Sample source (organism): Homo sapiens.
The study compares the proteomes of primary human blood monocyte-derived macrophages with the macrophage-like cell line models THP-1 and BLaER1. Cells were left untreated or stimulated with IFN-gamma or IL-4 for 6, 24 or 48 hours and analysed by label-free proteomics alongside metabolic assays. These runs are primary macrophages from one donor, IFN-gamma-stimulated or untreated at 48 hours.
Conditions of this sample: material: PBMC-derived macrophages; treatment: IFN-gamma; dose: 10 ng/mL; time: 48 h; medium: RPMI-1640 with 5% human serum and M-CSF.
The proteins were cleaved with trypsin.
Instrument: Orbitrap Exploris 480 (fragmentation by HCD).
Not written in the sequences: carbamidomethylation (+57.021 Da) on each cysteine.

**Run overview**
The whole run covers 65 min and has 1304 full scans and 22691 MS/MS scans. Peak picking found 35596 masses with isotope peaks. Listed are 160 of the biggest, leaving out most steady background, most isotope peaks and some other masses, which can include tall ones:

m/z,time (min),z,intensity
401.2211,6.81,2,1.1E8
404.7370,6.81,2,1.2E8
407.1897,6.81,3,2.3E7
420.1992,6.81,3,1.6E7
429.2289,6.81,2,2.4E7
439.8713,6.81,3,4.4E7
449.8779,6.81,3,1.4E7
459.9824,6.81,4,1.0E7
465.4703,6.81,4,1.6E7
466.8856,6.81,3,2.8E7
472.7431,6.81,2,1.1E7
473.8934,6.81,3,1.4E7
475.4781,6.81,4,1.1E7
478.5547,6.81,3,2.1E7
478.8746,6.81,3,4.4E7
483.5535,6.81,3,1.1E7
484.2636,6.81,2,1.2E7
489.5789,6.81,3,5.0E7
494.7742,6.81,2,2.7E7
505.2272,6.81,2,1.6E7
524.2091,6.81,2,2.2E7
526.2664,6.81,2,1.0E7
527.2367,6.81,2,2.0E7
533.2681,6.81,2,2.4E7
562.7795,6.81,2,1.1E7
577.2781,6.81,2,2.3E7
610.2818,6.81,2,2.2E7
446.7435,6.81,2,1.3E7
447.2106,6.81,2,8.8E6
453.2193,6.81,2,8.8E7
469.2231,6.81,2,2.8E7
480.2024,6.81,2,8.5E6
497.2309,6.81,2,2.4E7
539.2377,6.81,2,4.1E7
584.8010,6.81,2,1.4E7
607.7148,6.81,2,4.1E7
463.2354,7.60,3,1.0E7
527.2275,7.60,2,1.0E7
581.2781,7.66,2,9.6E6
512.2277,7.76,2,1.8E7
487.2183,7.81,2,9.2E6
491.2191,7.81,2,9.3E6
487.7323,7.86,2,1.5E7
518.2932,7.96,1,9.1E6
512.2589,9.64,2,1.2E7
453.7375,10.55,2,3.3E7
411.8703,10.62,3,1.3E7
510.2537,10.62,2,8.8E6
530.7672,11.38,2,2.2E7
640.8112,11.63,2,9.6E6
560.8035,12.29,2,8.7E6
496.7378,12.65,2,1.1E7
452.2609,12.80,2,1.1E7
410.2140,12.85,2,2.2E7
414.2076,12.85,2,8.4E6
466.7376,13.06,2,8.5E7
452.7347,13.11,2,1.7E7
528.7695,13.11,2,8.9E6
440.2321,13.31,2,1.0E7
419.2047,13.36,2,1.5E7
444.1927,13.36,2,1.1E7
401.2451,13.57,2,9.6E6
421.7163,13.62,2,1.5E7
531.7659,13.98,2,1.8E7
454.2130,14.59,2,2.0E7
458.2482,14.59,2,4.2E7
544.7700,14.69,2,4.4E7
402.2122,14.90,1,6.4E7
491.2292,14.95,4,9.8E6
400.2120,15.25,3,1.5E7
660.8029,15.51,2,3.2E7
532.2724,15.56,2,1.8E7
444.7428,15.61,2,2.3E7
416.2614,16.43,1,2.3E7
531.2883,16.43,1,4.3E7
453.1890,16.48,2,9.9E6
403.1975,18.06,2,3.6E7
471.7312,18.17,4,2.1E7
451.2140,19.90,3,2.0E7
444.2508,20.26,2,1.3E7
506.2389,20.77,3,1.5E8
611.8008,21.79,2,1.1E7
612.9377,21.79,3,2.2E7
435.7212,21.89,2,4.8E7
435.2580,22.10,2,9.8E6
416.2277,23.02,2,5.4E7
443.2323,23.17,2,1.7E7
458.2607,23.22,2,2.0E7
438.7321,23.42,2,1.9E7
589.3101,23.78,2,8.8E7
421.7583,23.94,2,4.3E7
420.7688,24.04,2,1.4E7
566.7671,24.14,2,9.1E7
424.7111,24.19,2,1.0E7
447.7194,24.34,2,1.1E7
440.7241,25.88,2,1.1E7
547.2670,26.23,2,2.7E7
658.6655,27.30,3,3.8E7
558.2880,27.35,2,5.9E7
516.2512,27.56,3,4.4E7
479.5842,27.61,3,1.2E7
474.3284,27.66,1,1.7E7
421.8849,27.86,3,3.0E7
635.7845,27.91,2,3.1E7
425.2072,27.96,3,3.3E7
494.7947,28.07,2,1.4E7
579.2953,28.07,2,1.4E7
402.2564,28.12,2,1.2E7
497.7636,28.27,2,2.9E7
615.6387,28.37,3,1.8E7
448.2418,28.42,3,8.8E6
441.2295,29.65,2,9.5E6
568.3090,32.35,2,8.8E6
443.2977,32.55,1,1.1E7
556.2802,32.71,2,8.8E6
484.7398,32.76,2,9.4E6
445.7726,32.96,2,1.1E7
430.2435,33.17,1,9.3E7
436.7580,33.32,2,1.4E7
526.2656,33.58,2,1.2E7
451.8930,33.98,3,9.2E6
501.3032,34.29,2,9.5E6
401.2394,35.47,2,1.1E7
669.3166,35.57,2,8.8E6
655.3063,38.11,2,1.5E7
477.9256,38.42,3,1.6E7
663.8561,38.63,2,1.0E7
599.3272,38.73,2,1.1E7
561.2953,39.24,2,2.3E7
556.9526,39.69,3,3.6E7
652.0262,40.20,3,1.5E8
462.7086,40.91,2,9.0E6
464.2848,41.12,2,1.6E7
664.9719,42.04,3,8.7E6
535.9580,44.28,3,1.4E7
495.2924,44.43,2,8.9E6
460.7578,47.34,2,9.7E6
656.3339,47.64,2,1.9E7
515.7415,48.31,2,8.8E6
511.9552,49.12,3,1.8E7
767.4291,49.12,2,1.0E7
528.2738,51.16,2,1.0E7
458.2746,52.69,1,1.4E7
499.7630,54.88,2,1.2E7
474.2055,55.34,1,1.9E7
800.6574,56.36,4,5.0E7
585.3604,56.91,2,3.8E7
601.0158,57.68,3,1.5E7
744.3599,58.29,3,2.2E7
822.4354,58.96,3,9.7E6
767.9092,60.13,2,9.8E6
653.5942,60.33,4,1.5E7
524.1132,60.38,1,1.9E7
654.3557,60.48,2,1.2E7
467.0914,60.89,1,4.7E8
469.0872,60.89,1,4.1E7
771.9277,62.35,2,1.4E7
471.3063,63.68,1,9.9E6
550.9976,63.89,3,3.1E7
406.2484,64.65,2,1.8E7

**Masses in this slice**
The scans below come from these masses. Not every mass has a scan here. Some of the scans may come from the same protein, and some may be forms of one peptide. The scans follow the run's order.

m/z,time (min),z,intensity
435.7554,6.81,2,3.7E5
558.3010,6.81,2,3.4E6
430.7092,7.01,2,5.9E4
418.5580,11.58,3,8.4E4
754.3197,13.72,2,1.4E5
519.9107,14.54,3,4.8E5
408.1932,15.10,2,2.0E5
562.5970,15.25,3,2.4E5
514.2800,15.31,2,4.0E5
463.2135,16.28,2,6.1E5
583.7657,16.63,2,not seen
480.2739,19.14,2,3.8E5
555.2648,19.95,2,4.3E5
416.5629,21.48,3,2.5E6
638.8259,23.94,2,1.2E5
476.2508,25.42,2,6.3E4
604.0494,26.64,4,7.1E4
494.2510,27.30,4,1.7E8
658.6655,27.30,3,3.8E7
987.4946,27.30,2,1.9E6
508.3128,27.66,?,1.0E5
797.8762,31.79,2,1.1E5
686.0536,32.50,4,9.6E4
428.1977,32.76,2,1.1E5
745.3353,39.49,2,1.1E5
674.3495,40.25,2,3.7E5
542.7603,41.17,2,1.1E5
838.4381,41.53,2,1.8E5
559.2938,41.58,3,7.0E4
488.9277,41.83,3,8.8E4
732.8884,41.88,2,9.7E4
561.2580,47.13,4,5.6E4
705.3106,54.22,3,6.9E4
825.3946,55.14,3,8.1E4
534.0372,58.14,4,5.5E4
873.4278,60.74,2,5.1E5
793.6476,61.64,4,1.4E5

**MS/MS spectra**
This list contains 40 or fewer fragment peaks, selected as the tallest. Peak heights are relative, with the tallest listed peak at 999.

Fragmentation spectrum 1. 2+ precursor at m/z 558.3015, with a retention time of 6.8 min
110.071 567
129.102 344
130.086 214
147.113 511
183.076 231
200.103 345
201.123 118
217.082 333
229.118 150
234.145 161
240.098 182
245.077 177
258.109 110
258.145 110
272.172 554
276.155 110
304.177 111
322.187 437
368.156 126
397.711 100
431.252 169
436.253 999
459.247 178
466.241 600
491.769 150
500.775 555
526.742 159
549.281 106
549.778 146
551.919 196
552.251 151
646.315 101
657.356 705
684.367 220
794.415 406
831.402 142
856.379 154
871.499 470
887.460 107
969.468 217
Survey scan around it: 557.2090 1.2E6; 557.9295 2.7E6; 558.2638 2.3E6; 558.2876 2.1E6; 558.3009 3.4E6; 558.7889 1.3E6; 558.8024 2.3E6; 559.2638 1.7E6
Match: AIHHPNVAEK
Assignment confidence: 99%
Also possible: nothing close
Marked peaks: 147.113 y1; 276.155 y2; 657.356 y6; 794.415 y7; 397.711 y7^2; 466.241 y8^2; 322.187 b3; 459.247 b4; 129.102 y1-H2O; 130.086 y1-NH3; 258.145 y2-H2O; 304.177 b3-H2O; 431.252 a4; 110.071 imm(H)

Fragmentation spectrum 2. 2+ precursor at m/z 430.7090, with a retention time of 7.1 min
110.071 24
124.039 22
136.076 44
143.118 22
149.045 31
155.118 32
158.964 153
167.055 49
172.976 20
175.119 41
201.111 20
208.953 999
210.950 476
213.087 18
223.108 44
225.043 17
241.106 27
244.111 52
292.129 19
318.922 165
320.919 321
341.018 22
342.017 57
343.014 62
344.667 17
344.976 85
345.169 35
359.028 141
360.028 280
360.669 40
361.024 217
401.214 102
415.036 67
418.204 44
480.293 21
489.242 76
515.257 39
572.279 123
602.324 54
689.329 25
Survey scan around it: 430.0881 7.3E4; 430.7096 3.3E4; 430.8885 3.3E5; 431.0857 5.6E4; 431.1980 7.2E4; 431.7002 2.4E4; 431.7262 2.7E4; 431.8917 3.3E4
Match: EELANER
Assignment confidence: 90%
Also possible: nothing close
Marked peaks: 175.119 y1; 418.204 y3; 489.242 y4; 602.324 y5

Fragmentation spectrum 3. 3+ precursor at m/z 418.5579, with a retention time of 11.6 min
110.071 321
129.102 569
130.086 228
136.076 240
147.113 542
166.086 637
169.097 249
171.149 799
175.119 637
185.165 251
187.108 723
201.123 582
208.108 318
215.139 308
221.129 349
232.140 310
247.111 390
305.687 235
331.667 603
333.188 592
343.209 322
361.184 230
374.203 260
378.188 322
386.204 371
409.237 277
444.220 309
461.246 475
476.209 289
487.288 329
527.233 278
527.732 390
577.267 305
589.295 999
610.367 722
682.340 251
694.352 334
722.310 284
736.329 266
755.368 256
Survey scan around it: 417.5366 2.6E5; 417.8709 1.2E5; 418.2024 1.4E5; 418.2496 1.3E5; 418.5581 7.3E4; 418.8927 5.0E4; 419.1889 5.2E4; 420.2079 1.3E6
Match: TIHEVNVQGTR
Assignment confidence: 99%
Also possible: nothing close
Marked peaks: 175.119 y1; 333.188 y3; 461.246 y4; 215.139 b2; 694.352 b6; 444.220 y4-NH3; 110.071 imm(H)

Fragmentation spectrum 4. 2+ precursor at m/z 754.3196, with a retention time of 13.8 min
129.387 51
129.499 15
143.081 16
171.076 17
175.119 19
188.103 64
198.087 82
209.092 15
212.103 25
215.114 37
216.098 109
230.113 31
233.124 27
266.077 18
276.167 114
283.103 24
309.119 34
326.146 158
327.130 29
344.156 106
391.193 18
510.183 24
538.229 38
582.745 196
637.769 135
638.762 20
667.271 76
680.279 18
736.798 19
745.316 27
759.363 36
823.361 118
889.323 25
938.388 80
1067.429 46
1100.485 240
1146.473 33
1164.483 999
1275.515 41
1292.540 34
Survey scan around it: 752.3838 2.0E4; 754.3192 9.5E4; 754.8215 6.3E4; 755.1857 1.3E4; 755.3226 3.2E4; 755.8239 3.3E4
Match: NTQPEDGVEM(+15.99)DTR
Assignment confidence: 99%
Also possible: nothing close
Marked peaks: 175.119 y1; 276.167 y2; 391.193 y3; 538.229 y4; 667.271 y5; 823.361 y7; 938.388 y8; 1067.429 y9; 1164.483 y10; 582.745 y10^2; 1292.540 y11; 216.098 b2; 344.156 b3; 759.363 y7-CH4SO; 1100.485 y10-CH4SO; 1146.473 y10-H2O; 1275.515 y11-NH3; 637.769 y11-H2O^2; 198.087 b2-H2O; 326.146 b3-H2O; 327.130 b3-NH3; 188.103 a2; 745.316 precursor-H2O^2; 212.103 internal TQ-H2O; 230.113 internal TQ

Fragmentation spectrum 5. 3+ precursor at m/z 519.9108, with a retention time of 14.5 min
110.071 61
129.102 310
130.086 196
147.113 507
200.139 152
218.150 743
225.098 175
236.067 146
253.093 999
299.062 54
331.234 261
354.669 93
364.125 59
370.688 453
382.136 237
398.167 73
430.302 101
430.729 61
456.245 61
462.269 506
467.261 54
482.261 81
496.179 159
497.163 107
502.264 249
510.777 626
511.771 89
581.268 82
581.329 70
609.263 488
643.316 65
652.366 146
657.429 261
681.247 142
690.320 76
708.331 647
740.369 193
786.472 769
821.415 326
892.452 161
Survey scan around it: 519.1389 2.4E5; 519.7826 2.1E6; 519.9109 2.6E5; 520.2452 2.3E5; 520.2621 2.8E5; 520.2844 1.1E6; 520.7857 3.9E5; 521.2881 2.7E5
Match: SPHDEDPQAVTYAK
Assignment confidence: 90%
Also possible: nothing close
Marked peaks: 147.113 y1; 218.150 y2; 482.261 y4; 581.329 y5; 652.366 y6; 681.247 b6; 129.102 y1-H2O; 130.086 y1-NH3; 200.139 y2-H2O; 430.729 y8-NH3^2; 110.071 imm(H)
Probably mixed in: DHENIVIAK, charge 2, m/z 519.78; its peaks: 253.093 b2; 331.234 y3; 382.136 b3; 430.302 y4; 496.179 b4; 609.263 b5; 657.429 y6; 708.331 b6; 786.472 y7; 821.415 b7; 892.452 b8

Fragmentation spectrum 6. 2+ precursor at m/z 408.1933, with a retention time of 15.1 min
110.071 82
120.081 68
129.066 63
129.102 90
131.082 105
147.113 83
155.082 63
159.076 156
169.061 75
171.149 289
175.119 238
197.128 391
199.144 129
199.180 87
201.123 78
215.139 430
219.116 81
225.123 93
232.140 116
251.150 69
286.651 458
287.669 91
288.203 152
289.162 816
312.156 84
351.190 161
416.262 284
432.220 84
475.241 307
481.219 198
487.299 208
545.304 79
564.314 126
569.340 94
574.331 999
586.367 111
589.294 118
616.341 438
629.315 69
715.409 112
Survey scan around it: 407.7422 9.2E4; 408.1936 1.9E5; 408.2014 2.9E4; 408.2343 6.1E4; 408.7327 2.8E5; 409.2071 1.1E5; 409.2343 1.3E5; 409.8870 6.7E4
Match: EGGPWGGR
Assignment confidence: 99%
Also possible: nothing close
Marked peaks: 175.119 y1; 232.140 y2; 289.162 y3; 475.241 y4; 286.651 y5^2; 629.315 y6; 169.061 b2-H2O; 159.076 a2
Probably mixed in: VVALAEGR, charge 2, m/z 407.74; its peaks: 199.144 b2; 432.220 y4; 545.304 y5; 616.341 y6; 715.409 y7

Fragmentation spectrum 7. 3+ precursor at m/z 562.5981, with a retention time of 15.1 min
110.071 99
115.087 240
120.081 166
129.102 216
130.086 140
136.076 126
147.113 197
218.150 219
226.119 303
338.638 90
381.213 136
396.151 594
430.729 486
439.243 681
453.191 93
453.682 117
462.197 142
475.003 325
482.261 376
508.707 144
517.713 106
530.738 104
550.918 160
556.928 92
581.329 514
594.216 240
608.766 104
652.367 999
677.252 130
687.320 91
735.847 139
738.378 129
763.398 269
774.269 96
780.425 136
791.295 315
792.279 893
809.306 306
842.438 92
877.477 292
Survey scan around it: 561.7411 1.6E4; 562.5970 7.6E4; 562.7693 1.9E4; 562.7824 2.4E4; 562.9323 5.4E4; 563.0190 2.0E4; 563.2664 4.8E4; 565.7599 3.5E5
Against scan 5, this peptide measures about 128.06 Da heavier. Recurring here: that scan's y1, y2, y4, y5 and y6. Moved by the same mass: scan 5's b6 to 809.306 (b7 here).
Match: QSPHDEDPQAVTYAK
Assignment confidence: 99%
Also possible: nothing close
Marked peaks: 147.113 y1; 218.150 y2; 381.213 y3; 482.261 y4; 581.329 y5; 652.367 y6; 780.425 y7; 877.477 y8; 439.243 y8^2; 687.320 y12^2; 735.847 y13^2; 809.306 b7; 453.682 b8^2; 517.713 b9^2; 129.102 y1-H2O; 130.086 y1-NH3; 763.398 y7-NH3; 430.729 y8-NH3^2; 677.252 b6-NH3; 338.638 b6-H2O^2; 791.295 b7-H2O; 792.279 b7-NH3; 396.151 b7-H2O^2; 508.707 b9-H2O^2; 226.119 internal PQ; 594.216 internal PHDED; 110.071 imm(H); 136.076 imm(Y)

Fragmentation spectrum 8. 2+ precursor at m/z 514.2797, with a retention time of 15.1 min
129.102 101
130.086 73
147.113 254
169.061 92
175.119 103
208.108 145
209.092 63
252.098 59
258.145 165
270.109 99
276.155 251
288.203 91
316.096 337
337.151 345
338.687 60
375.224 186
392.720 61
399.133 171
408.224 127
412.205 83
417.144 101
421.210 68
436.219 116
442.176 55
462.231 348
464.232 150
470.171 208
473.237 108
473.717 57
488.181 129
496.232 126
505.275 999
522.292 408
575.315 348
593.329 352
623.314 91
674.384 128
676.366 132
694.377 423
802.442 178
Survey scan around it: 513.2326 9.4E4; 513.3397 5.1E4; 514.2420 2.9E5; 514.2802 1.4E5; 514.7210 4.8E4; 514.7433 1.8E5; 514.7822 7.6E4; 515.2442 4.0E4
Match: QPQVLGTER
Assignment confidence: 99%
Also possible: nothing close
Marked peaks: 175.119 y1; 462.231 y4; 575.315 y5; 674.384 y6; 802.442 y7; 392.720 y7-H2O^2; 208.108 b2-H2O; 209.092 b2-NH3; 337.151 b3-NH3; 436.219 b4-NH3; 505.275 precursor-H2O^2
Probably mixed in: EGM(+15.99)TAFVEK, charge 2, m/z 514.24; its peaks: 147.113 y1; 276.155 y2; 375.224 y3; 522.292 y4; 593.329 y5; 694.377 y6

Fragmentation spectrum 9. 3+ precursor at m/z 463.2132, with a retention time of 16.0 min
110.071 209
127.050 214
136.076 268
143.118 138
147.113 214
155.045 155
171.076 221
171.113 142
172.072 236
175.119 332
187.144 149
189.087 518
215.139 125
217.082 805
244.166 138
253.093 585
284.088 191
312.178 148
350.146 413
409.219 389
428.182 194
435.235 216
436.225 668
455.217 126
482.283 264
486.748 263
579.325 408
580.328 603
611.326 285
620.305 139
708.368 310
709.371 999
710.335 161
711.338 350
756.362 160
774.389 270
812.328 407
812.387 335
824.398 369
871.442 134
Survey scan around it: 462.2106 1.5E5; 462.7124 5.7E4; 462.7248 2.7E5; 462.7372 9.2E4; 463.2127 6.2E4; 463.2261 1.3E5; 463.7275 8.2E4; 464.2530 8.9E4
Match: GNEDTPYEAVHR
Assignment confidence: 99%
Also possible: nothing close
Marked peaks: 175.119 y1; 312.178 y2; 482.283 y4; 611.326 y5; 774.389 y6; 871.442 y7; 436.225 y7^2; 486.748 y8^2; 172.072 b2; 155.045 b2-NH3; 284.088 b3-NH3; 110.071 imm(H); 136.076 imm(Y)

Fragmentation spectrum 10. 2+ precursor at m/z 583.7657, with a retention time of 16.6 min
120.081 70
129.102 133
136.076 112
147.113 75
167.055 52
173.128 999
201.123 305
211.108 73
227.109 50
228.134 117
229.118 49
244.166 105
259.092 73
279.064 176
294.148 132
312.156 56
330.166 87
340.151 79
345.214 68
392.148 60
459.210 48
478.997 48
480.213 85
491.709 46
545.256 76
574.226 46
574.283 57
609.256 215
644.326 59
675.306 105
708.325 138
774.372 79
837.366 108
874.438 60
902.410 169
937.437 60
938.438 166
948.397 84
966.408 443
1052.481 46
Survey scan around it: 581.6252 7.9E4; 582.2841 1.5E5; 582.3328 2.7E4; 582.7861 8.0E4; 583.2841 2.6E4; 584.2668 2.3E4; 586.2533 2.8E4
Match: SIEEVEADM(+15.99)K
Assignment confidence: 99%
Also possible: nothing close
Marked peaks: 147.113 y1; 294.148 y2; 480.213 y4; 609.256 y5; 708.325 y6; 837.366 y7; 966.408 y8; 201.123 b2; 330.166 b3; 459.210 b4; 129.102 y1-H2O; 392.148 y3-NH3; 545.256 y5-CH4SO; 644.326 y6-CH4SO; 902.410 y8-CH4SO; 948.397 y8-H2O; 312.156 b3-H2O; 173.128 a2; 211.108 internal EV-H2O; 229.118 internal EV; 259.092 internal EE

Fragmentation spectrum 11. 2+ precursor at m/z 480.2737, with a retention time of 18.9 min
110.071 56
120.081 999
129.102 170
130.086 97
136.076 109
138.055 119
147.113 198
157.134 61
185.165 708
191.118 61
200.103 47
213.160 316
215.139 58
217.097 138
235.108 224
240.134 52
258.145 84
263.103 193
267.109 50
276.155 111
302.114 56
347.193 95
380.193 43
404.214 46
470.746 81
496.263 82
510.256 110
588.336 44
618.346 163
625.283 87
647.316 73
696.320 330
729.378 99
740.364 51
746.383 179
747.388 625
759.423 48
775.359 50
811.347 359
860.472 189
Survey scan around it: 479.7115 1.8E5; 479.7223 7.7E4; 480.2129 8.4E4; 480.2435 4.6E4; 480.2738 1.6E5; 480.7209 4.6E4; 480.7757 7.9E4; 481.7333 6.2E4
Match: VLETLQEK
Assignment confidence: 99%
Also possible: nothing close
Marked peaks: 147.113 y1; 276.155 y2; 404.214 y3; 618.346 y5; 747.388 y6; 860.472 y7; 213.160 b2; 129.102 y1-H2O; 130.086 y1-NH3; 258.145 y2-H2O; 729.378 y6-H2O; 185.165 a2
Probably mixed in: FDADYAEK, charge 2, m/z 479.71; its peaks: 263.103 b2; 347.193 y3; 510.256 y4; 625.283 y5; 696.320 y6; 811.347 y7

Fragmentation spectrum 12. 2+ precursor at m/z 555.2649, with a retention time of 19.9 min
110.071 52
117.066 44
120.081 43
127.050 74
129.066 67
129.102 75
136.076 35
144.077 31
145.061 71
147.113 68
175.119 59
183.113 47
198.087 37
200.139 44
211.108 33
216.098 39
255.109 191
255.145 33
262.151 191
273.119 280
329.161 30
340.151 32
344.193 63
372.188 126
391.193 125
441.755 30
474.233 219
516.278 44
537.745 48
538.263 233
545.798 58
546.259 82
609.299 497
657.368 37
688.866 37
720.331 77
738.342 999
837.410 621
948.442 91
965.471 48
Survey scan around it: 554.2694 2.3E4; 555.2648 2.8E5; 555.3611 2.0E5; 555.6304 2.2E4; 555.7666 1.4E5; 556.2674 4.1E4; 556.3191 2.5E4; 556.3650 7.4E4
Match: GSQVEAFESR
Assignment confidence: 99%
Also possible: nothing close
Marked peaks: 175.119 y1; 262.151 y2; 391.193 y3; 538.263 y4; 609.299 y5; 738.342 y6; 837.410 y7; 965.471 y8; 145.061 b2; 273.119 b3; 372.188 b4; 720.331 y6-H2O; 948.442 y8-NH3; 474.233 y8-H2O^2; 127.050 b2-H2O; 255.109 b3-H2O; 117.066 a2; 344.193 a4; 546.259 precursor-H2O^2; 198.087 internal SQ-H2O; 216.098 internal SQ; 120.081 imm(F)

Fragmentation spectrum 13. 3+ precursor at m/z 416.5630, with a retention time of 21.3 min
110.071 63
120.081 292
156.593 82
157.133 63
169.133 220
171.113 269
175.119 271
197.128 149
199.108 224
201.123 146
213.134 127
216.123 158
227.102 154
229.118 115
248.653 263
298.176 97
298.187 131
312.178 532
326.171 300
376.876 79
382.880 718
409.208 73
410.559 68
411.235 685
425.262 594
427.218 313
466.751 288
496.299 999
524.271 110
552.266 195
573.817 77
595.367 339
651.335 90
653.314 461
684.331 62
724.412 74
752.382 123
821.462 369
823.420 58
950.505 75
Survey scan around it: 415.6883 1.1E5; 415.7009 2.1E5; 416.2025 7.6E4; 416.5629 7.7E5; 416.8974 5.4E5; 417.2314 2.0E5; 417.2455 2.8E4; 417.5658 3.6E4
Match: TPVEPEVAIHR
Assignment confidence: 99%
Also possible: nothing close
Marked peaks: 175.119 y1; 312.178 y2; 156.593 y2^2; 425.262 y3; 213.134 y3^2; 496.299 y4; 248.653 y4^2; 595.367 y5; 298.187 y5^2; 724.412 y6; 821.462 y7; 411.235 y7^2; 950.505 y8; 573.817 y10^2; 382.880 y10^3; 199.108 b2; 298.176 b3; 427.218 b4; 524.271 b5; 653.314 b6; 752.382 b7; 823.420 b8; 466.751 y8-H2O^2; 409.208 b4-H2O; 171.113 a2; 410.559 precursor-H2O^3; 169.133 internal PV-CO; 197.128 internal PV; 201.123 internal VE-CO; 227.102 internal EP; 229.118 internal VE; 326.171 internal PVE; 552.266 internal PVEPE; 651.335 internal PVEPEV; 110.071 imm(H)

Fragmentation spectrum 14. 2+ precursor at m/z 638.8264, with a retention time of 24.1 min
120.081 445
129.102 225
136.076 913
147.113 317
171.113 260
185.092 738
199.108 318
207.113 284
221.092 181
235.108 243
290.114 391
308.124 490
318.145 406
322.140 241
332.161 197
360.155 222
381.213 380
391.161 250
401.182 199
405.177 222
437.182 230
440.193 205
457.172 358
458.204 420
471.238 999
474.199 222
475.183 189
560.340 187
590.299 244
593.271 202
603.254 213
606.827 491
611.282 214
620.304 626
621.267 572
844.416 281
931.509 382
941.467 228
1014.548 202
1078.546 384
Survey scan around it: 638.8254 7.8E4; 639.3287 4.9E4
Match: PTM(+15.99)EEITAAAVK
Assignment confidence: 99%
Also possible: nothing close
Marked peaks: 147.113 y1; 560.340 y6; 931.509 y9; 1078.546 y10; 590.299 y11^2; 199.108 b2; 475.183 b4; 129.102 y1-H2O; 1014.548 y10-CH4SO; 457.172 b4-H2O; 171.113 a2; 318.145 a3; 606.827 precursor-CH4SO^2

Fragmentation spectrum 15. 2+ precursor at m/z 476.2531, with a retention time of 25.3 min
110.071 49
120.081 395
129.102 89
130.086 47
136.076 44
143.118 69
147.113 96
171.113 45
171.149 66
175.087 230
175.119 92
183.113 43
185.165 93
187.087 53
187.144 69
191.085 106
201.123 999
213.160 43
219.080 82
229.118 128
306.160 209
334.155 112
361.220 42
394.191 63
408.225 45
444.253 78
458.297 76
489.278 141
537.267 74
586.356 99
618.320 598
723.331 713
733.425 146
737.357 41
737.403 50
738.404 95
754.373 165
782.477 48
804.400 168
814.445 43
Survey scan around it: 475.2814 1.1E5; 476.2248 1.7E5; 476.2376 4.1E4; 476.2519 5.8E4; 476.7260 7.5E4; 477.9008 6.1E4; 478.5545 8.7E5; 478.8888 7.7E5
Match: M(+15.99)AFGAPLTK
Assignment confidence: 99%
Also possible: nothing close
Marked peaks: 147.113 y1; 458.297 y4; 586.356 y6; 733.425 y7; 219.080 b2; 129.102 y1-H2O; 130.086 y1-NH3; 191.085 a2; 444.253 precursor-CH4SO^2; 120.081 imm(F)
Probably mixed in: FWEQSVR, charge 2, m/z 476.24; its peaks: 175.119 y1; 334.155 b2; 361.220 y3; 489.278 y4; 618.320 y5; 804.400 y6

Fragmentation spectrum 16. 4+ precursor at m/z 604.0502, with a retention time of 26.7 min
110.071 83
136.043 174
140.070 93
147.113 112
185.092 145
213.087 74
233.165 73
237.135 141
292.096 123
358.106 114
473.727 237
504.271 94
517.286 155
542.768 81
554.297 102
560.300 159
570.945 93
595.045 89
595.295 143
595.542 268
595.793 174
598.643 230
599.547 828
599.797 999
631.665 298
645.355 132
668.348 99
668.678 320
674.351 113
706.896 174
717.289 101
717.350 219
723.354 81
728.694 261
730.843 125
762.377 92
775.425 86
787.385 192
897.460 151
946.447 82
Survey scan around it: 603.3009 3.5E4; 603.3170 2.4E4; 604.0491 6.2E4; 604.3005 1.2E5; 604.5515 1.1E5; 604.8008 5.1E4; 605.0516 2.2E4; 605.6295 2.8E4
Match: QTM(+31.99)QVDEHARPQTTLEQLQK
Assignment confidence: 85%
Also possible: anything else - 15%
Marked peaks: 147.113 y1; 645.355 y5; 706.896 y12^2; 775.425 y13^2; 517.286 y13^3; 560.300 y14^3; 897.460 y15^2; 598.643 y15^3; 631.665 y16^3; 674.351 y17^3; 728.694 y18^3; 762.377 y19^3; 213.087 b2-NH3; 717.289 b6-H2O; 599.547 precursor-H2O^4; 599.797 precursor-NH3^4; 292.096 internal M(+31.99)Q; 110.071 imm(H)

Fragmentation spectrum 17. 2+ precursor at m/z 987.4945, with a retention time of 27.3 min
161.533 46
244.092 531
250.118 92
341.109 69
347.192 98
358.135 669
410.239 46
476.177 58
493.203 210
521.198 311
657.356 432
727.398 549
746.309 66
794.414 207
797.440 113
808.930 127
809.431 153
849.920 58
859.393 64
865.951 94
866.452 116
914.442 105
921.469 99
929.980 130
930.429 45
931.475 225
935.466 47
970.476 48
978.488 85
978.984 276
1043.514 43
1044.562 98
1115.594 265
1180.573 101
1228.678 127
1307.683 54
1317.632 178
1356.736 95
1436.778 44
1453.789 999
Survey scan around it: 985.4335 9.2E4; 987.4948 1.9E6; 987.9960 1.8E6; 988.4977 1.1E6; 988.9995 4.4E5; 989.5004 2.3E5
Relative to scan 1, this peptide measures about 858.39 Da heavier. Recurring here: that scan's y6 and y7. Shifted by that mass: that scan's b3 to 1180.573 (b11 here), b4 to 1317.632 (b12 here).
Match: DQNYPGAIAIHHPNVAEK
Assignment confidence: 99%
Also possible: nothing close
Marked peaks: 347.192 y3; 657.356 y6; 794.414 y7; 931.475 y8; 1044.562 y9; 1115.594 y10; 1228.678 y11; 1356.736 y13; 1453.789 y14; 727.398 y14^2; 808.930 y15^2; 865.951 y16^2; 929.980 y17^2; 244.092 b2; 358.135 b3; 521.198 b4; 746.309 b7; 859.393 b8; 930.429 b9; 1043.514 b10; 1180.573 b11; 1317.632 b12; 849.920 b16^2; 914.442 b17^2; 921.469 y17-NH3^2; 341.109 b3-NH3; 493.203 a4; 978.488 precursor-H2O^2; 978.984 precursor-NH3^2; 410.239 internal PGAIA; 809.431 y15^2 iso1; 866.452 y16^2 iso1

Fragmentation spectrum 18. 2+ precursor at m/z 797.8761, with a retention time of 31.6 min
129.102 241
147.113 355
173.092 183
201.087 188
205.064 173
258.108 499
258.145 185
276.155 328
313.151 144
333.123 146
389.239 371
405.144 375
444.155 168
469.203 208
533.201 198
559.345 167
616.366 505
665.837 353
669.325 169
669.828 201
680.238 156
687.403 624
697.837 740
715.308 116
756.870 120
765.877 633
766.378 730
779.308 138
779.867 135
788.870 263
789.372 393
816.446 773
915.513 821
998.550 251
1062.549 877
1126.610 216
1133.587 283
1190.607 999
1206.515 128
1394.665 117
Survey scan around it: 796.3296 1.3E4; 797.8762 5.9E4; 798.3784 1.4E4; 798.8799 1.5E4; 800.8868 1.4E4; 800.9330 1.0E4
Match: AEGM(+15.99)GAM(+15.99)VEAGGLLEK
Assignment confidence: 99%
Also possible: nothing close
Marked peaks: 147.113 y1; 276.155 y2; 389.239 y3; 559.345 y5; 616.366 y6; 687.403 y7; 816.446 y8; 915.513 y9; 1062.549 y10; 1133.587 y11; 1190.607 y12; 669.325 y13^2; 1394.665 y14; 697.837 y14^2; 201.087 b2; 258.108 b3; 405.144 b4; 533.201 b6; 680.238 b7; 779.308 b8; 1206.515 b13; 129.102 y1-H2O; 258.145 y2-H2O; 998.550 y10-CH4SO; 1126.610 y12-CH4SO; 665.837 y14-CH4SO^2; 444.155 b5-H2O; 469.203 b6-CH4SO; 715.308 b8-CH4SO; 173.092 a2; 765.877 precursor-CH4SO^2; 788.870 precursor-H2O^2; 205.064 internal GM(+15.99); 333.123 internal GM(+15.99)GA; 669.828 y13^2 iso1; 766.378 precursor-CH4SO^2 iso1; 789.372 precursor-H2O^2 iso1

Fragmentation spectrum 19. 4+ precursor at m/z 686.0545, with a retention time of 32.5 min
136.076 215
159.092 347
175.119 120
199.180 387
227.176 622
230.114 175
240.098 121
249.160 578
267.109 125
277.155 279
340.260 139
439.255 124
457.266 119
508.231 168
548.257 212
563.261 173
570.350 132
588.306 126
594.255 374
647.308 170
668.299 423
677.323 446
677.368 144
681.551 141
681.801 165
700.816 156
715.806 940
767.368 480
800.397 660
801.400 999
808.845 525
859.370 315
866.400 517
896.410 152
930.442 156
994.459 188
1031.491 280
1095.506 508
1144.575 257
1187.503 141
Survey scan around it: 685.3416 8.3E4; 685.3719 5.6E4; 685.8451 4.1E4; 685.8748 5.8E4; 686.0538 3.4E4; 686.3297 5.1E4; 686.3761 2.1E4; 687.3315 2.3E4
Match: HEVGSSAVEQTWGWGDGSSHGSQAER
Assignment confidence: 90%
Also possible: nothing close
Marked peaks: 175.119 y1; 647.308 y6; 508.231 y10^2; 1187.503 y12; 594.255 y12^2; 715.806 y14^2; 808.845 y15^2; 859.370 y16^2; 267.109 b2; 668.299 b7; 767.368 b8; 896.410 b9; 563.261 b11^2; 681.551 precursor-H2O^4; 681.801 precursor-NH3^4; 159.092 imm(W)

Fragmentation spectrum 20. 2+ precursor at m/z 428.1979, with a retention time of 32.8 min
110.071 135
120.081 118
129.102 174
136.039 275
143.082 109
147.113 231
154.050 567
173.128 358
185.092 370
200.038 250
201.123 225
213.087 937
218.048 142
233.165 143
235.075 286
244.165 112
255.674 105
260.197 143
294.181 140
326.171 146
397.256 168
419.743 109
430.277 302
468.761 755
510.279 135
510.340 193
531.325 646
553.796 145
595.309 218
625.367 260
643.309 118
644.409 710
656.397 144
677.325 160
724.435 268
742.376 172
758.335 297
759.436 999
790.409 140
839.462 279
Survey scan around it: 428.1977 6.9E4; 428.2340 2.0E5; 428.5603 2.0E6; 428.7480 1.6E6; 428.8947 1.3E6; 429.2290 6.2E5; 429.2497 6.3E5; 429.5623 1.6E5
Match: PDGYEFK
Assignment confidence: 95%
Also possible: nothing close
Marked peaks: 147.113 y1; 294.181 y2; 643.309 y5; 758.335 y6; 213.087 b2; 129.102 y1-H2O; 185.092 a2; 120.081 imm(F)

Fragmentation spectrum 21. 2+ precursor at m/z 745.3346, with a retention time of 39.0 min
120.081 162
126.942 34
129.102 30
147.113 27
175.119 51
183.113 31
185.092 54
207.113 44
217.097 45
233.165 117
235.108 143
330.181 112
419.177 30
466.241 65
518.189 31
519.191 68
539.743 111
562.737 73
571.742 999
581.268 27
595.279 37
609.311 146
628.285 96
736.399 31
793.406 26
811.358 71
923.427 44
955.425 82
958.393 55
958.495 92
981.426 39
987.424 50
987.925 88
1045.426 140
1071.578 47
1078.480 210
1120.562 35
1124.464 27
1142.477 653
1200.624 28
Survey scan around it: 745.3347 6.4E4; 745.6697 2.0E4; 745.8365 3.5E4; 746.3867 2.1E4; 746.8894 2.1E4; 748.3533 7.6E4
Match: FSIPSM(+15.99)TEDYAGR
Assignment confidence: 99%
Also possible: nothing close
Marked peaks: 175.119 y1; 466.241 y4; 581.268 y5; 811.358 y7; 958.393 y8; 1045.426 y9; 1142.477 y10; 571.742 y10^2; 628.285 y11^2; 235.108 b2; 981.426 y9-CH4SO; 1078.480 y10-CH4SO; 1124.464 y10-H2O; 539.743 y10-CH4SO^2; 562.737 y10-H2O^2; 217.097 b2-H2O; 330.181 b3-H2O; 207.113 a2; 185.092 internal PS; 120.081 imm(F)

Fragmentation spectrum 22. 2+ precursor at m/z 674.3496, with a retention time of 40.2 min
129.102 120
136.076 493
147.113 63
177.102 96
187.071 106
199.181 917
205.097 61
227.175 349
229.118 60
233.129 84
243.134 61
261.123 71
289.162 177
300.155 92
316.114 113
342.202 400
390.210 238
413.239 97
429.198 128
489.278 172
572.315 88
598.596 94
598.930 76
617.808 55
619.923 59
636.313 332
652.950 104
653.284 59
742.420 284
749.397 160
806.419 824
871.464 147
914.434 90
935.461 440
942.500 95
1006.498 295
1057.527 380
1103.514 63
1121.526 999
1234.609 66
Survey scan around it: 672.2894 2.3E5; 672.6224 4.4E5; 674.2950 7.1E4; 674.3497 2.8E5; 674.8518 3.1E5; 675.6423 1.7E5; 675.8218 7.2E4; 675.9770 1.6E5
Match: LLDAEGLM(+15.99)VTGGR
Assignment confidence: 99%
Also possible: nothing close
Marked peaks: 289.162 y3; 390.210 y4; 489.278 y5; 636.313 y6; 749.397 y7; 806.419 y8; 935.461 y9; 1006.498 y10; 1121.526 y11; 1234.609 y12; 617.808 y12^2; 227.175 b2; 342.202 b3; 413.239 b4; 572.315 y6-CH4SO; 742.420 y8-CH4SO; 871.464 y9-CH4SO; 942.500 y10-CH4SO; 1057.527 y11-CH4SO; 1103.514 y11-H2O; 199.181 a2; 187.071 internal DA; 229.118 internal LD; 300.155 internal LDA; 316.114 internal DAE; 429.198 internal LDAE

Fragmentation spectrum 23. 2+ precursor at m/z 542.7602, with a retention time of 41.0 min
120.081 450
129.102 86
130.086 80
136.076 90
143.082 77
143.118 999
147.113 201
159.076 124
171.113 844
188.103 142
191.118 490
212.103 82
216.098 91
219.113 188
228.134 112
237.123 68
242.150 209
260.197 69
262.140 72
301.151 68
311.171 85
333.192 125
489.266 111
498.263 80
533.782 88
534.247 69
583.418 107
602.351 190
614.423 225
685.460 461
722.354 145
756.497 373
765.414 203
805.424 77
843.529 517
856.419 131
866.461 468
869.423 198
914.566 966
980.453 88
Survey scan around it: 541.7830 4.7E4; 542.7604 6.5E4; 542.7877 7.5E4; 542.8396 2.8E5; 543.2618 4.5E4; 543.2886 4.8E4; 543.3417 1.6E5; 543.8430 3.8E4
Match: NTFM(+15.99)EIWK
Assignment confidence: 99%
Also possible: nothing close
Marked peaks: 147.113 y1; 333.192 y2; 722.354 y5; 869.423 y6; 216.098 b2; 129.102 y1-H2O; 130.086 y1-NH3; 805.424 y6-CH4SO; 188.103 a2; 534.247 precursor-NH3^2; 120.081 imm(F)
Probably mixed in: AVASAAAALVLK, charge 2, m/z 542.84; its peaks: 171.113 b2; 242.150 b3; 260.197 y2; 614.423 y6; 685.460 y7; 756.497 y8; 843.529 y9; 914.566 y10

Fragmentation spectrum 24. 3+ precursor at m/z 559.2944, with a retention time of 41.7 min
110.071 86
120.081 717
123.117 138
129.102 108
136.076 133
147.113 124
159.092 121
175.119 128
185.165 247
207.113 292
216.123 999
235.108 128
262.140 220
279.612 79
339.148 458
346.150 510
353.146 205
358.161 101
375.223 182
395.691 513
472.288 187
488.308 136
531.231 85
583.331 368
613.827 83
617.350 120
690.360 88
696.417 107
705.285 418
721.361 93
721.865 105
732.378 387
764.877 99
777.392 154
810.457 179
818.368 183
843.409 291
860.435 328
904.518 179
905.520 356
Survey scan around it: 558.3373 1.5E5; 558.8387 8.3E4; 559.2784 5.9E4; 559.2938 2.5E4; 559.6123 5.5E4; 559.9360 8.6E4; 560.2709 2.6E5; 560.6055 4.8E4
Match: SSQVAIEALSAM(+15.99)PTVR
Assignment confidence: 90%
Also possible: nothing close
Marked peaks: 175.119 y1; 472.288 y4; 690.360 y6; 777.392 y7

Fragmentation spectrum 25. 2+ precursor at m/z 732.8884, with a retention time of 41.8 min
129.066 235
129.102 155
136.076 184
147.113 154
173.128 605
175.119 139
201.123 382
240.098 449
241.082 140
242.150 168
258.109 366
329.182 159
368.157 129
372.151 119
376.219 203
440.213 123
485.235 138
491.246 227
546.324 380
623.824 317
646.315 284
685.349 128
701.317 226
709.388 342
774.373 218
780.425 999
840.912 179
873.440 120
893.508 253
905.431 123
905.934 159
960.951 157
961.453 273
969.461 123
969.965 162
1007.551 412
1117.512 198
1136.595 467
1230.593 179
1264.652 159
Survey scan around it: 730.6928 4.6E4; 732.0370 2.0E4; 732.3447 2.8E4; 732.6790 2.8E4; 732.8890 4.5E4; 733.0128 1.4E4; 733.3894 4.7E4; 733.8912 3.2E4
Match: SLQENIAYGLTQK
Assignment confidence: 99%
Also possible: nothing close
Marked peaks: 147.113 y1; 376.219 y3; 546.324 y5; 709.388 y6; 780.425 y7; 893.508 y8; 1007.551 y9; 1136.595 y10; 1264.652 y11; 201.123 b2; 329.182 b3; 685.349 b6; 129.102 y1-H2O; 623.824 y11-H2O^2; 440.213 b4-H2O; 173.128 a2; 240.098 internal QE-H2O; 242.150 internal LQ; 258.109 internal QE; 372.151 internal QEN; 485.235 internal LQEN; 136.076 imm(Y)

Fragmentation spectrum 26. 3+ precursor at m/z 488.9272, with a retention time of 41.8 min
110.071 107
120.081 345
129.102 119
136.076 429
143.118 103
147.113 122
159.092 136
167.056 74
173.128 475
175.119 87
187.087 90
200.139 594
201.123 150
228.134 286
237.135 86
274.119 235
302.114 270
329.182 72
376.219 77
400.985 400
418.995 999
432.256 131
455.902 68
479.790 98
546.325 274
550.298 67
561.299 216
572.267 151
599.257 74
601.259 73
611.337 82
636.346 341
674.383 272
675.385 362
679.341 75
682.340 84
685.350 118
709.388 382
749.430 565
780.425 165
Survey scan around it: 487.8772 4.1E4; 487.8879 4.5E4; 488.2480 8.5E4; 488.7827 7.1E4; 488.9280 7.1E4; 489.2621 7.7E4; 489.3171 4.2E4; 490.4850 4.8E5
Same neutral mass as scan 25, at another charge and at about the same time. Recurring here: scan 25's b2, b3, b6, y1, y3, y5, y6 and y7.
Match: SLQENIAYGLTQK
Assignment confidence: 99%
Also possible: nothing close
Marked peaks: 147.113 y1; 376.219 y3; 546.325 y5; 709.388 y6; 780.425 y7; 201.123 b2; 329.182 b3; 572.267 b5; 685.350 b6; 129.102 y1-H2O; 173.128 a2; 136.076 imm(Y)

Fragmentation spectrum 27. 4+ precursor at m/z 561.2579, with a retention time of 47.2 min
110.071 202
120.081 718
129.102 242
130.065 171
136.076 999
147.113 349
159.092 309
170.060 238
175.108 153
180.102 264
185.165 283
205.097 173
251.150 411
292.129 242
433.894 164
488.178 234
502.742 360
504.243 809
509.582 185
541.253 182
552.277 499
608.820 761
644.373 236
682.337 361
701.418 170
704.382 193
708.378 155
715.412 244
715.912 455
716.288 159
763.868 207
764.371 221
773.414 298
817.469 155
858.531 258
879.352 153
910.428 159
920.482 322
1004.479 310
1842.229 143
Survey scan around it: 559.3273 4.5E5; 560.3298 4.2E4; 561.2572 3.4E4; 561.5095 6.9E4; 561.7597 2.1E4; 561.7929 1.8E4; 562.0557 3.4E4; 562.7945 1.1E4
Match: WGDEVEYM(+15.99)LVSFDHENKK
Assignment confidence: 90%
Also possible: nothing close
Marked peaks: 147.113 y1; 1004.479 y8; 502.742 y8^2; 552.277 y9^2; 608.820 y10^2; 682.337 y11^2; 763.868 y12^2; 509.582 y12^3; 488.178 b4; 716.288 b6; 879.352 b7; 129.102 y1-H2O; 110.071 imm(H); 120.081 imm(F); 136.076 imm(Y); 159.092 imm(W); 764.371 y12^2 iso1

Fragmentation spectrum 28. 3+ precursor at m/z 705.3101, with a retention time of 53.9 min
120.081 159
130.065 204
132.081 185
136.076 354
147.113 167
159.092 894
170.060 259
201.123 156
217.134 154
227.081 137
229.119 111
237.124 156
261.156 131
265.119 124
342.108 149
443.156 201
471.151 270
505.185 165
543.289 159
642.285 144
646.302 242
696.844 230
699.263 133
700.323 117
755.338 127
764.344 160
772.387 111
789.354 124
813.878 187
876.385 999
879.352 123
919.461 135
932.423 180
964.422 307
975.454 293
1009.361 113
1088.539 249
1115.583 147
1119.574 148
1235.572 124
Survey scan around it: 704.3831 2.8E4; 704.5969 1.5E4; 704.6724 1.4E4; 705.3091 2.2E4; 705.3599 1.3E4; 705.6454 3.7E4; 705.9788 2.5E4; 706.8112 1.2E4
Compared with scan 27, this peptide measures about 128.09 Da lighter. The peaks in common include scan 27's b7 and y1. Moved by the same mass: scan 27's y8 to 876.385 (y7 here).
Match: WGDEVEYM(+15.99)LVSFDHENK
Assignment confidence: 99%
Also possible: nothing close
Marked peaks: 147.113 y1; 261.156 y2; 642.285 y5; 789.354 y6; 876.385 y7; 975.454 y8; 1088.539 y9; 1235.572 y10; 764.344 y12^2; 813.878 y13^2; 964.422 y16^2; 879.352 b7; 755.338 y12-H2O^2; 932.423 y16-CH4SO^2; 201.123 internal EV-CO; 229.119 internal EV; 120.081 imm(F); 136.076 imm(Y); 159.092 imm(W)

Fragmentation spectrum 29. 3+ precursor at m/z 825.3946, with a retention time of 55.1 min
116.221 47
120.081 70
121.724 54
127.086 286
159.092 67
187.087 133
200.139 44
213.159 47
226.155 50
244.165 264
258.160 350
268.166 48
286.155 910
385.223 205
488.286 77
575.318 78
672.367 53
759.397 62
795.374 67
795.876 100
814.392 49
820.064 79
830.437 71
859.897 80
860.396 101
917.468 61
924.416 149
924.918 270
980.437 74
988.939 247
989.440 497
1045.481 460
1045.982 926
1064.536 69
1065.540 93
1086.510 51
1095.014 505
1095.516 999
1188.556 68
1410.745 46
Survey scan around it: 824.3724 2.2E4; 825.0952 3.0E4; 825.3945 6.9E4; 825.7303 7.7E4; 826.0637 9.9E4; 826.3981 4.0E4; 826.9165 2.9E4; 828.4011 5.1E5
Match: VWVLEEEGDEEREAEVSPFPK
Assignment confidence: 90%
Also possible: nothing close
Marked peaks: 244.165 y2; 488.286 y4; 575.318 y5; 795.374 y14^2; 859.897 y15^2; 924.416 y16^2; 988.939 y17^2; 1045.481 y18^2; 1095.014 y19^2; 286.155 b2; 385.223 b3; 226.155 y2-H2O; 1086.510 y19-NH3^2; 258.160 a2; 213.159 internal VL; 120.081 imm(F); 159.092 imm(W); 795.876 y14^2 iso1; 860.396 y15^2 iso1; 924.918 y16^2 iso1; 989.440 y17^2 iso1; 1045.982 y18^2 iso1; 1095.516 y19^2 iso1

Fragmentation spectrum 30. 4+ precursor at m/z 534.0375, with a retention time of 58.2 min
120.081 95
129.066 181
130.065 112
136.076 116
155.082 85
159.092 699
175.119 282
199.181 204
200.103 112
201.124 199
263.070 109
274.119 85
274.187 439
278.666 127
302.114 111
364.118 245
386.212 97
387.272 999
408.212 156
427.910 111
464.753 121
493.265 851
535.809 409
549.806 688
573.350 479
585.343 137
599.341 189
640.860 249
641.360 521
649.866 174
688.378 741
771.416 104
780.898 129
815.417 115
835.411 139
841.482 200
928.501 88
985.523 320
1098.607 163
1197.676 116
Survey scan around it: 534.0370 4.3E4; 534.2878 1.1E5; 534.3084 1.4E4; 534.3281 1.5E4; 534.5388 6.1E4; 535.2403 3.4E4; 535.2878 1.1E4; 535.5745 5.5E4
Match: GAALHLHDIGIVTM(+15.99)DWLVR
Assignment confidence: 99%
Also possible: nothing close
Marked peaks: 175.119 y1; 274.187 y2; 387.272 y3; 573.350 y4; 688.378 y5; 835.411 y6; 129.066 b2; 200.103 b3; 815.417 b8; 408.212 b8^2; 928.501 b9; 464.753 b9^2; 985.523 b10; 493.265 b10^2; 1098.607 b11; 549.806 b11^2; 1197.676 b12; 599.341 b12^2; 649.866 b13^2; 780.898 b15^2; 278.666 y4-NH3^2; 771.416 y6-CH4SO; 640.860 b13-H2O^2; 201.124 internal VT; 263.070 internal M(+15.99)D; 274.119 internal DW-CO; 302.114 internal DW; 364.118 internal TM(+15.99)D; 159.092 imm(W)

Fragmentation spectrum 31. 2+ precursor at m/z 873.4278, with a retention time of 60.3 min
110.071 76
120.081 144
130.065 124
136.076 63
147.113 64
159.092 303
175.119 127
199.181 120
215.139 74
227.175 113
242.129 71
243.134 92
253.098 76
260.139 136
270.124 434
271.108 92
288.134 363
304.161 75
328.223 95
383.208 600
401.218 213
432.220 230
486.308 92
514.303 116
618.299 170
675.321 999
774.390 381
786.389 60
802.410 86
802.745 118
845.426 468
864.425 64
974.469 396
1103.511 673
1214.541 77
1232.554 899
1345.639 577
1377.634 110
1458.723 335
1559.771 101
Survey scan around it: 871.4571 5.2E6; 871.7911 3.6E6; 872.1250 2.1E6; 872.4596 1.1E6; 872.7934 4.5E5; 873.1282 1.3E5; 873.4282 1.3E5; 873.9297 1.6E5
Match: WTLLEEEAVGWQER
Assignment confidence: 99%
Also possible: nothing close
Marked peaks: 175.119 y1; 304.161 y2; 432.220 y3; 618.299 y4; 675.321 y5; 774.390 y6; 845.426 y7; 974.469 y8; 1103.511 y9; 1232.554 y10; 1345.639 y11; 1458.723 y12; 1559.771 y13; 288.134 b2; 401.218 b3; 514.303 b4; 1214.541 y10-H2O; 270.124 b2-H2O; 383.208 b3-H2O; 260.139 a2; 486.308 a4; 864.425 precursor-H2O^2; 199.181 internal LL-CO; 215.139 internal TL; 227.175 internal LL; 243.134 internal LE; 328.223 internal TLL; 159.092 imm(W)

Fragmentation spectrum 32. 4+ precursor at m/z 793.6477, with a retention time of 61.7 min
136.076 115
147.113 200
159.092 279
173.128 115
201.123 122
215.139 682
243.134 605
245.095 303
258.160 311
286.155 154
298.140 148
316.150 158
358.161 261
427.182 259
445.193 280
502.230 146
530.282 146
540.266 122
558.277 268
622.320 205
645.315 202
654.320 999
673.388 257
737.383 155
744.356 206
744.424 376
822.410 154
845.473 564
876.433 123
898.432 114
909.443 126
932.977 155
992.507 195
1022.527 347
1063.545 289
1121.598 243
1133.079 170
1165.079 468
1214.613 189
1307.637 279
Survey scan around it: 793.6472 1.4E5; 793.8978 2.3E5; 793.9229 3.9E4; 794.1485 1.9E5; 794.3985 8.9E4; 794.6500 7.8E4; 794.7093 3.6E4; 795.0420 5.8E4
Match: LEDSLWVSLTDQHVQLPM(+15.99)AM(+15.99)TAENLAVK
Assignment confidence: 99%
Also possible: nothing close
Marked peaks: 147.113 y1; 673.388 y6; 744.424 y7; 845.473 y8; 992.507 y9; 1063.545 y10; 1307.637 y12; 654.320 y12^2; 1165.079 y21^2; 1214.613 y22^2; 243.134 b2; 358.161 b3; 445.193 b4; 558.277 b5; 744.356 b6; 876.433 b15^2; 932.977 b16^2; 622.320 y12-CH4SO^2; 645.315 y12-H2O^2; 1133.079 y21-CH4SO^2; 427.182 b4-H2O; 540.266 b5-H2O; 215.139 a2; 530.282 a5; 173.128 internal SL-CO; 201.123 internal SL; 245.095 internal PM(+15.99); 258.160 internal WV-CO; 286.155 internal WV; 298.140 internal DSL-H2O; 316.150 internal DSL; 502.230 internal DSLW; 159.092 imm(W)

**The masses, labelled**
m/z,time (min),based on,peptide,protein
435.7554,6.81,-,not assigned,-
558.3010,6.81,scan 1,AIHHPNVAEK,"Protease 1 (P15636) of Achromobacter lyticus, a contaminant"
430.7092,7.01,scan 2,EELANER,ADA2
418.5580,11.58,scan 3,TIHEVNVQGTR,HSD3B7
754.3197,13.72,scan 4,NTQPEDGVEM(+15.99)DTR,LILRB4
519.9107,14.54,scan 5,SPHDEDPQAVTYAK,LILRB4
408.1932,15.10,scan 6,EGGPWGGR,APOBR
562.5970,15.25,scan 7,QSPHDEDPQAVTYAK,LILRB4
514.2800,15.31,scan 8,QPQVLGTER,APOBR
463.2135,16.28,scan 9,GNEDTPYEAVHR,HSD3B7
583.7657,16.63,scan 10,SIEEVEADM(+15.99)K,CCDC22
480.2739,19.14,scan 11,VLETLQEK,GCLC
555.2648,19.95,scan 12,GSQVEAFESR,APOBR
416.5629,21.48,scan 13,TPVEPEVAIHR,RPS20
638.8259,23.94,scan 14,PTM(+15.99)EEITAAAVK,TAP1
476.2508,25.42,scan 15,M(+15.99)AFGAPLTK,ACADS
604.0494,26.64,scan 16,QTM(+31.99)QVDEHARPQTTLEQLQK,ACAA2
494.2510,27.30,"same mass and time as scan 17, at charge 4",DQNYPGAIAIHHPNVAEK,"Protease 1 (P15636) of Achromobacter lyticus, a contaminant"
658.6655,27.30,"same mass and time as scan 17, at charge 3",DQNYPGAIAIHHPNVAEK,"Protease 1 (P15636) of Achromobacter lyticus, a contaminant"
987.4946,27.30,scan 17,DQNYPGAIAIHHPNVAEK,"Protease 1 (P15636) of Achromobacter lyticus, a contaminant"
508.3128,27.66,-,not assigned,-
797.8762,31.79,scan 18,AEGM(+15.99)GAM(+15.99)VEAGGLLEK,APOBR
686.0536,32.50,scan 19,HEVGSSAVEQTWGWGDGSSHGSQAER,APOBR
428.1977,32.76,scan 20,PDGYEFK,LGALS1
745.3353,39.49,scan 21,FSIPSM(+15.99)TEDYAGR,LILRB4
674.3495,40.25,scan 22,LLDAEGLM(+15.99)VTGGR,APOBR
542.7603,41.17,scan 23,NTFM(+15.99)EIWK,ADA2
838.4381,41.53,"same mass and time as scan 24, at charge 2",SSQVAIEALSAM(+15.99)PTVR,TAP1
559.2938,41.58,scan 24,SSQVAIEALSAM(+15.99)PTVR,TAP1
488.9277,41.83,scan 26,SLQENIAYGLTQK,TAP1
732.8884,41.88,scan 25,SLQENIAYGLTQK,TAP1
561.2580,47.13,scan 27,WGDEVEYM(+15.99)LVSFDHENKK,GCLC
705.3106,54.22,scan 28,WGDEVEYM(+15.99)LVSFDHENK,GCLC
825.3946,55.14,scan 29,VWVLEEEGDEEREAEVSPFPK,APOBR
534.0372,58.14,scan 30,GAALHLHDIGIVTM(+15.99)DWLVR,ADA2
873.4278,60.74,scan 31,WTLLEEEAVGWQER,APOBR
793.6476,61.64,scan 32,LEDSLWVSLTDQHVQLPM(+15.99)AM(+15.99)TAENLAVK,ACAA2

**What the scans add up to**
- Scans 1 and 17: 2 peptides of Protease 1 (P15636, Achromobacter lyticus), a common contaminant. These scans cover residues 343-360 of its 653 residues.
- Scans 2, 23 and 30: 3 peptides of Adenosine deaminase 2 (ADA2, Q9NZK5). These scans cover residues 56-62, 108-126 and 491-498 of its 511 residues.
- Scans 3 and 9: 2 peptides of 3 beta-hydroxysteroid dehydrogenase type 7 (HSD3B7, Q9H2F3). These scans cover residues 100-110 and 145-156 of its 369 residues.
- Scans 4, 5, 7 and 21: 4 peptides of Leukocyte immunoglobulin-like receptor subfamily B member 4 (LILRB4, Q8NHJ6). These scans cover residues 83-95 and 335-362 of its 448 residues.
- Scans 6, 8, 12, 18, 19, 22, 29 and 31: 8 peptides of Apolipoprotein B receptor (APOBR, Q0VD83). These scans cover residues 90-115, 406-435, 823-840, 865-894 and 916-928 of its 1097 residues.
- Scans 11, 27 and 28: 3 peptides of Glutamate--cysteine ligase catalytic subunit (GCLC, P48506). These scans cover residues 47-64 and 74-81 of its 637 residues.
- Scans 14, 24, 25 and 26: 3 peptides of Antigen peptide transporter 1 (TAP1, Q03518). These scans cover residues 363-378 and 594-618 of its 748 residues.
- Scans 16 and 32: 2 peptides of 3-ketoacyl-CoA thiolase, mitochondrial (ACAA2, P42765). These scans cover residues 144-171 and 215-234 of its 397 residues.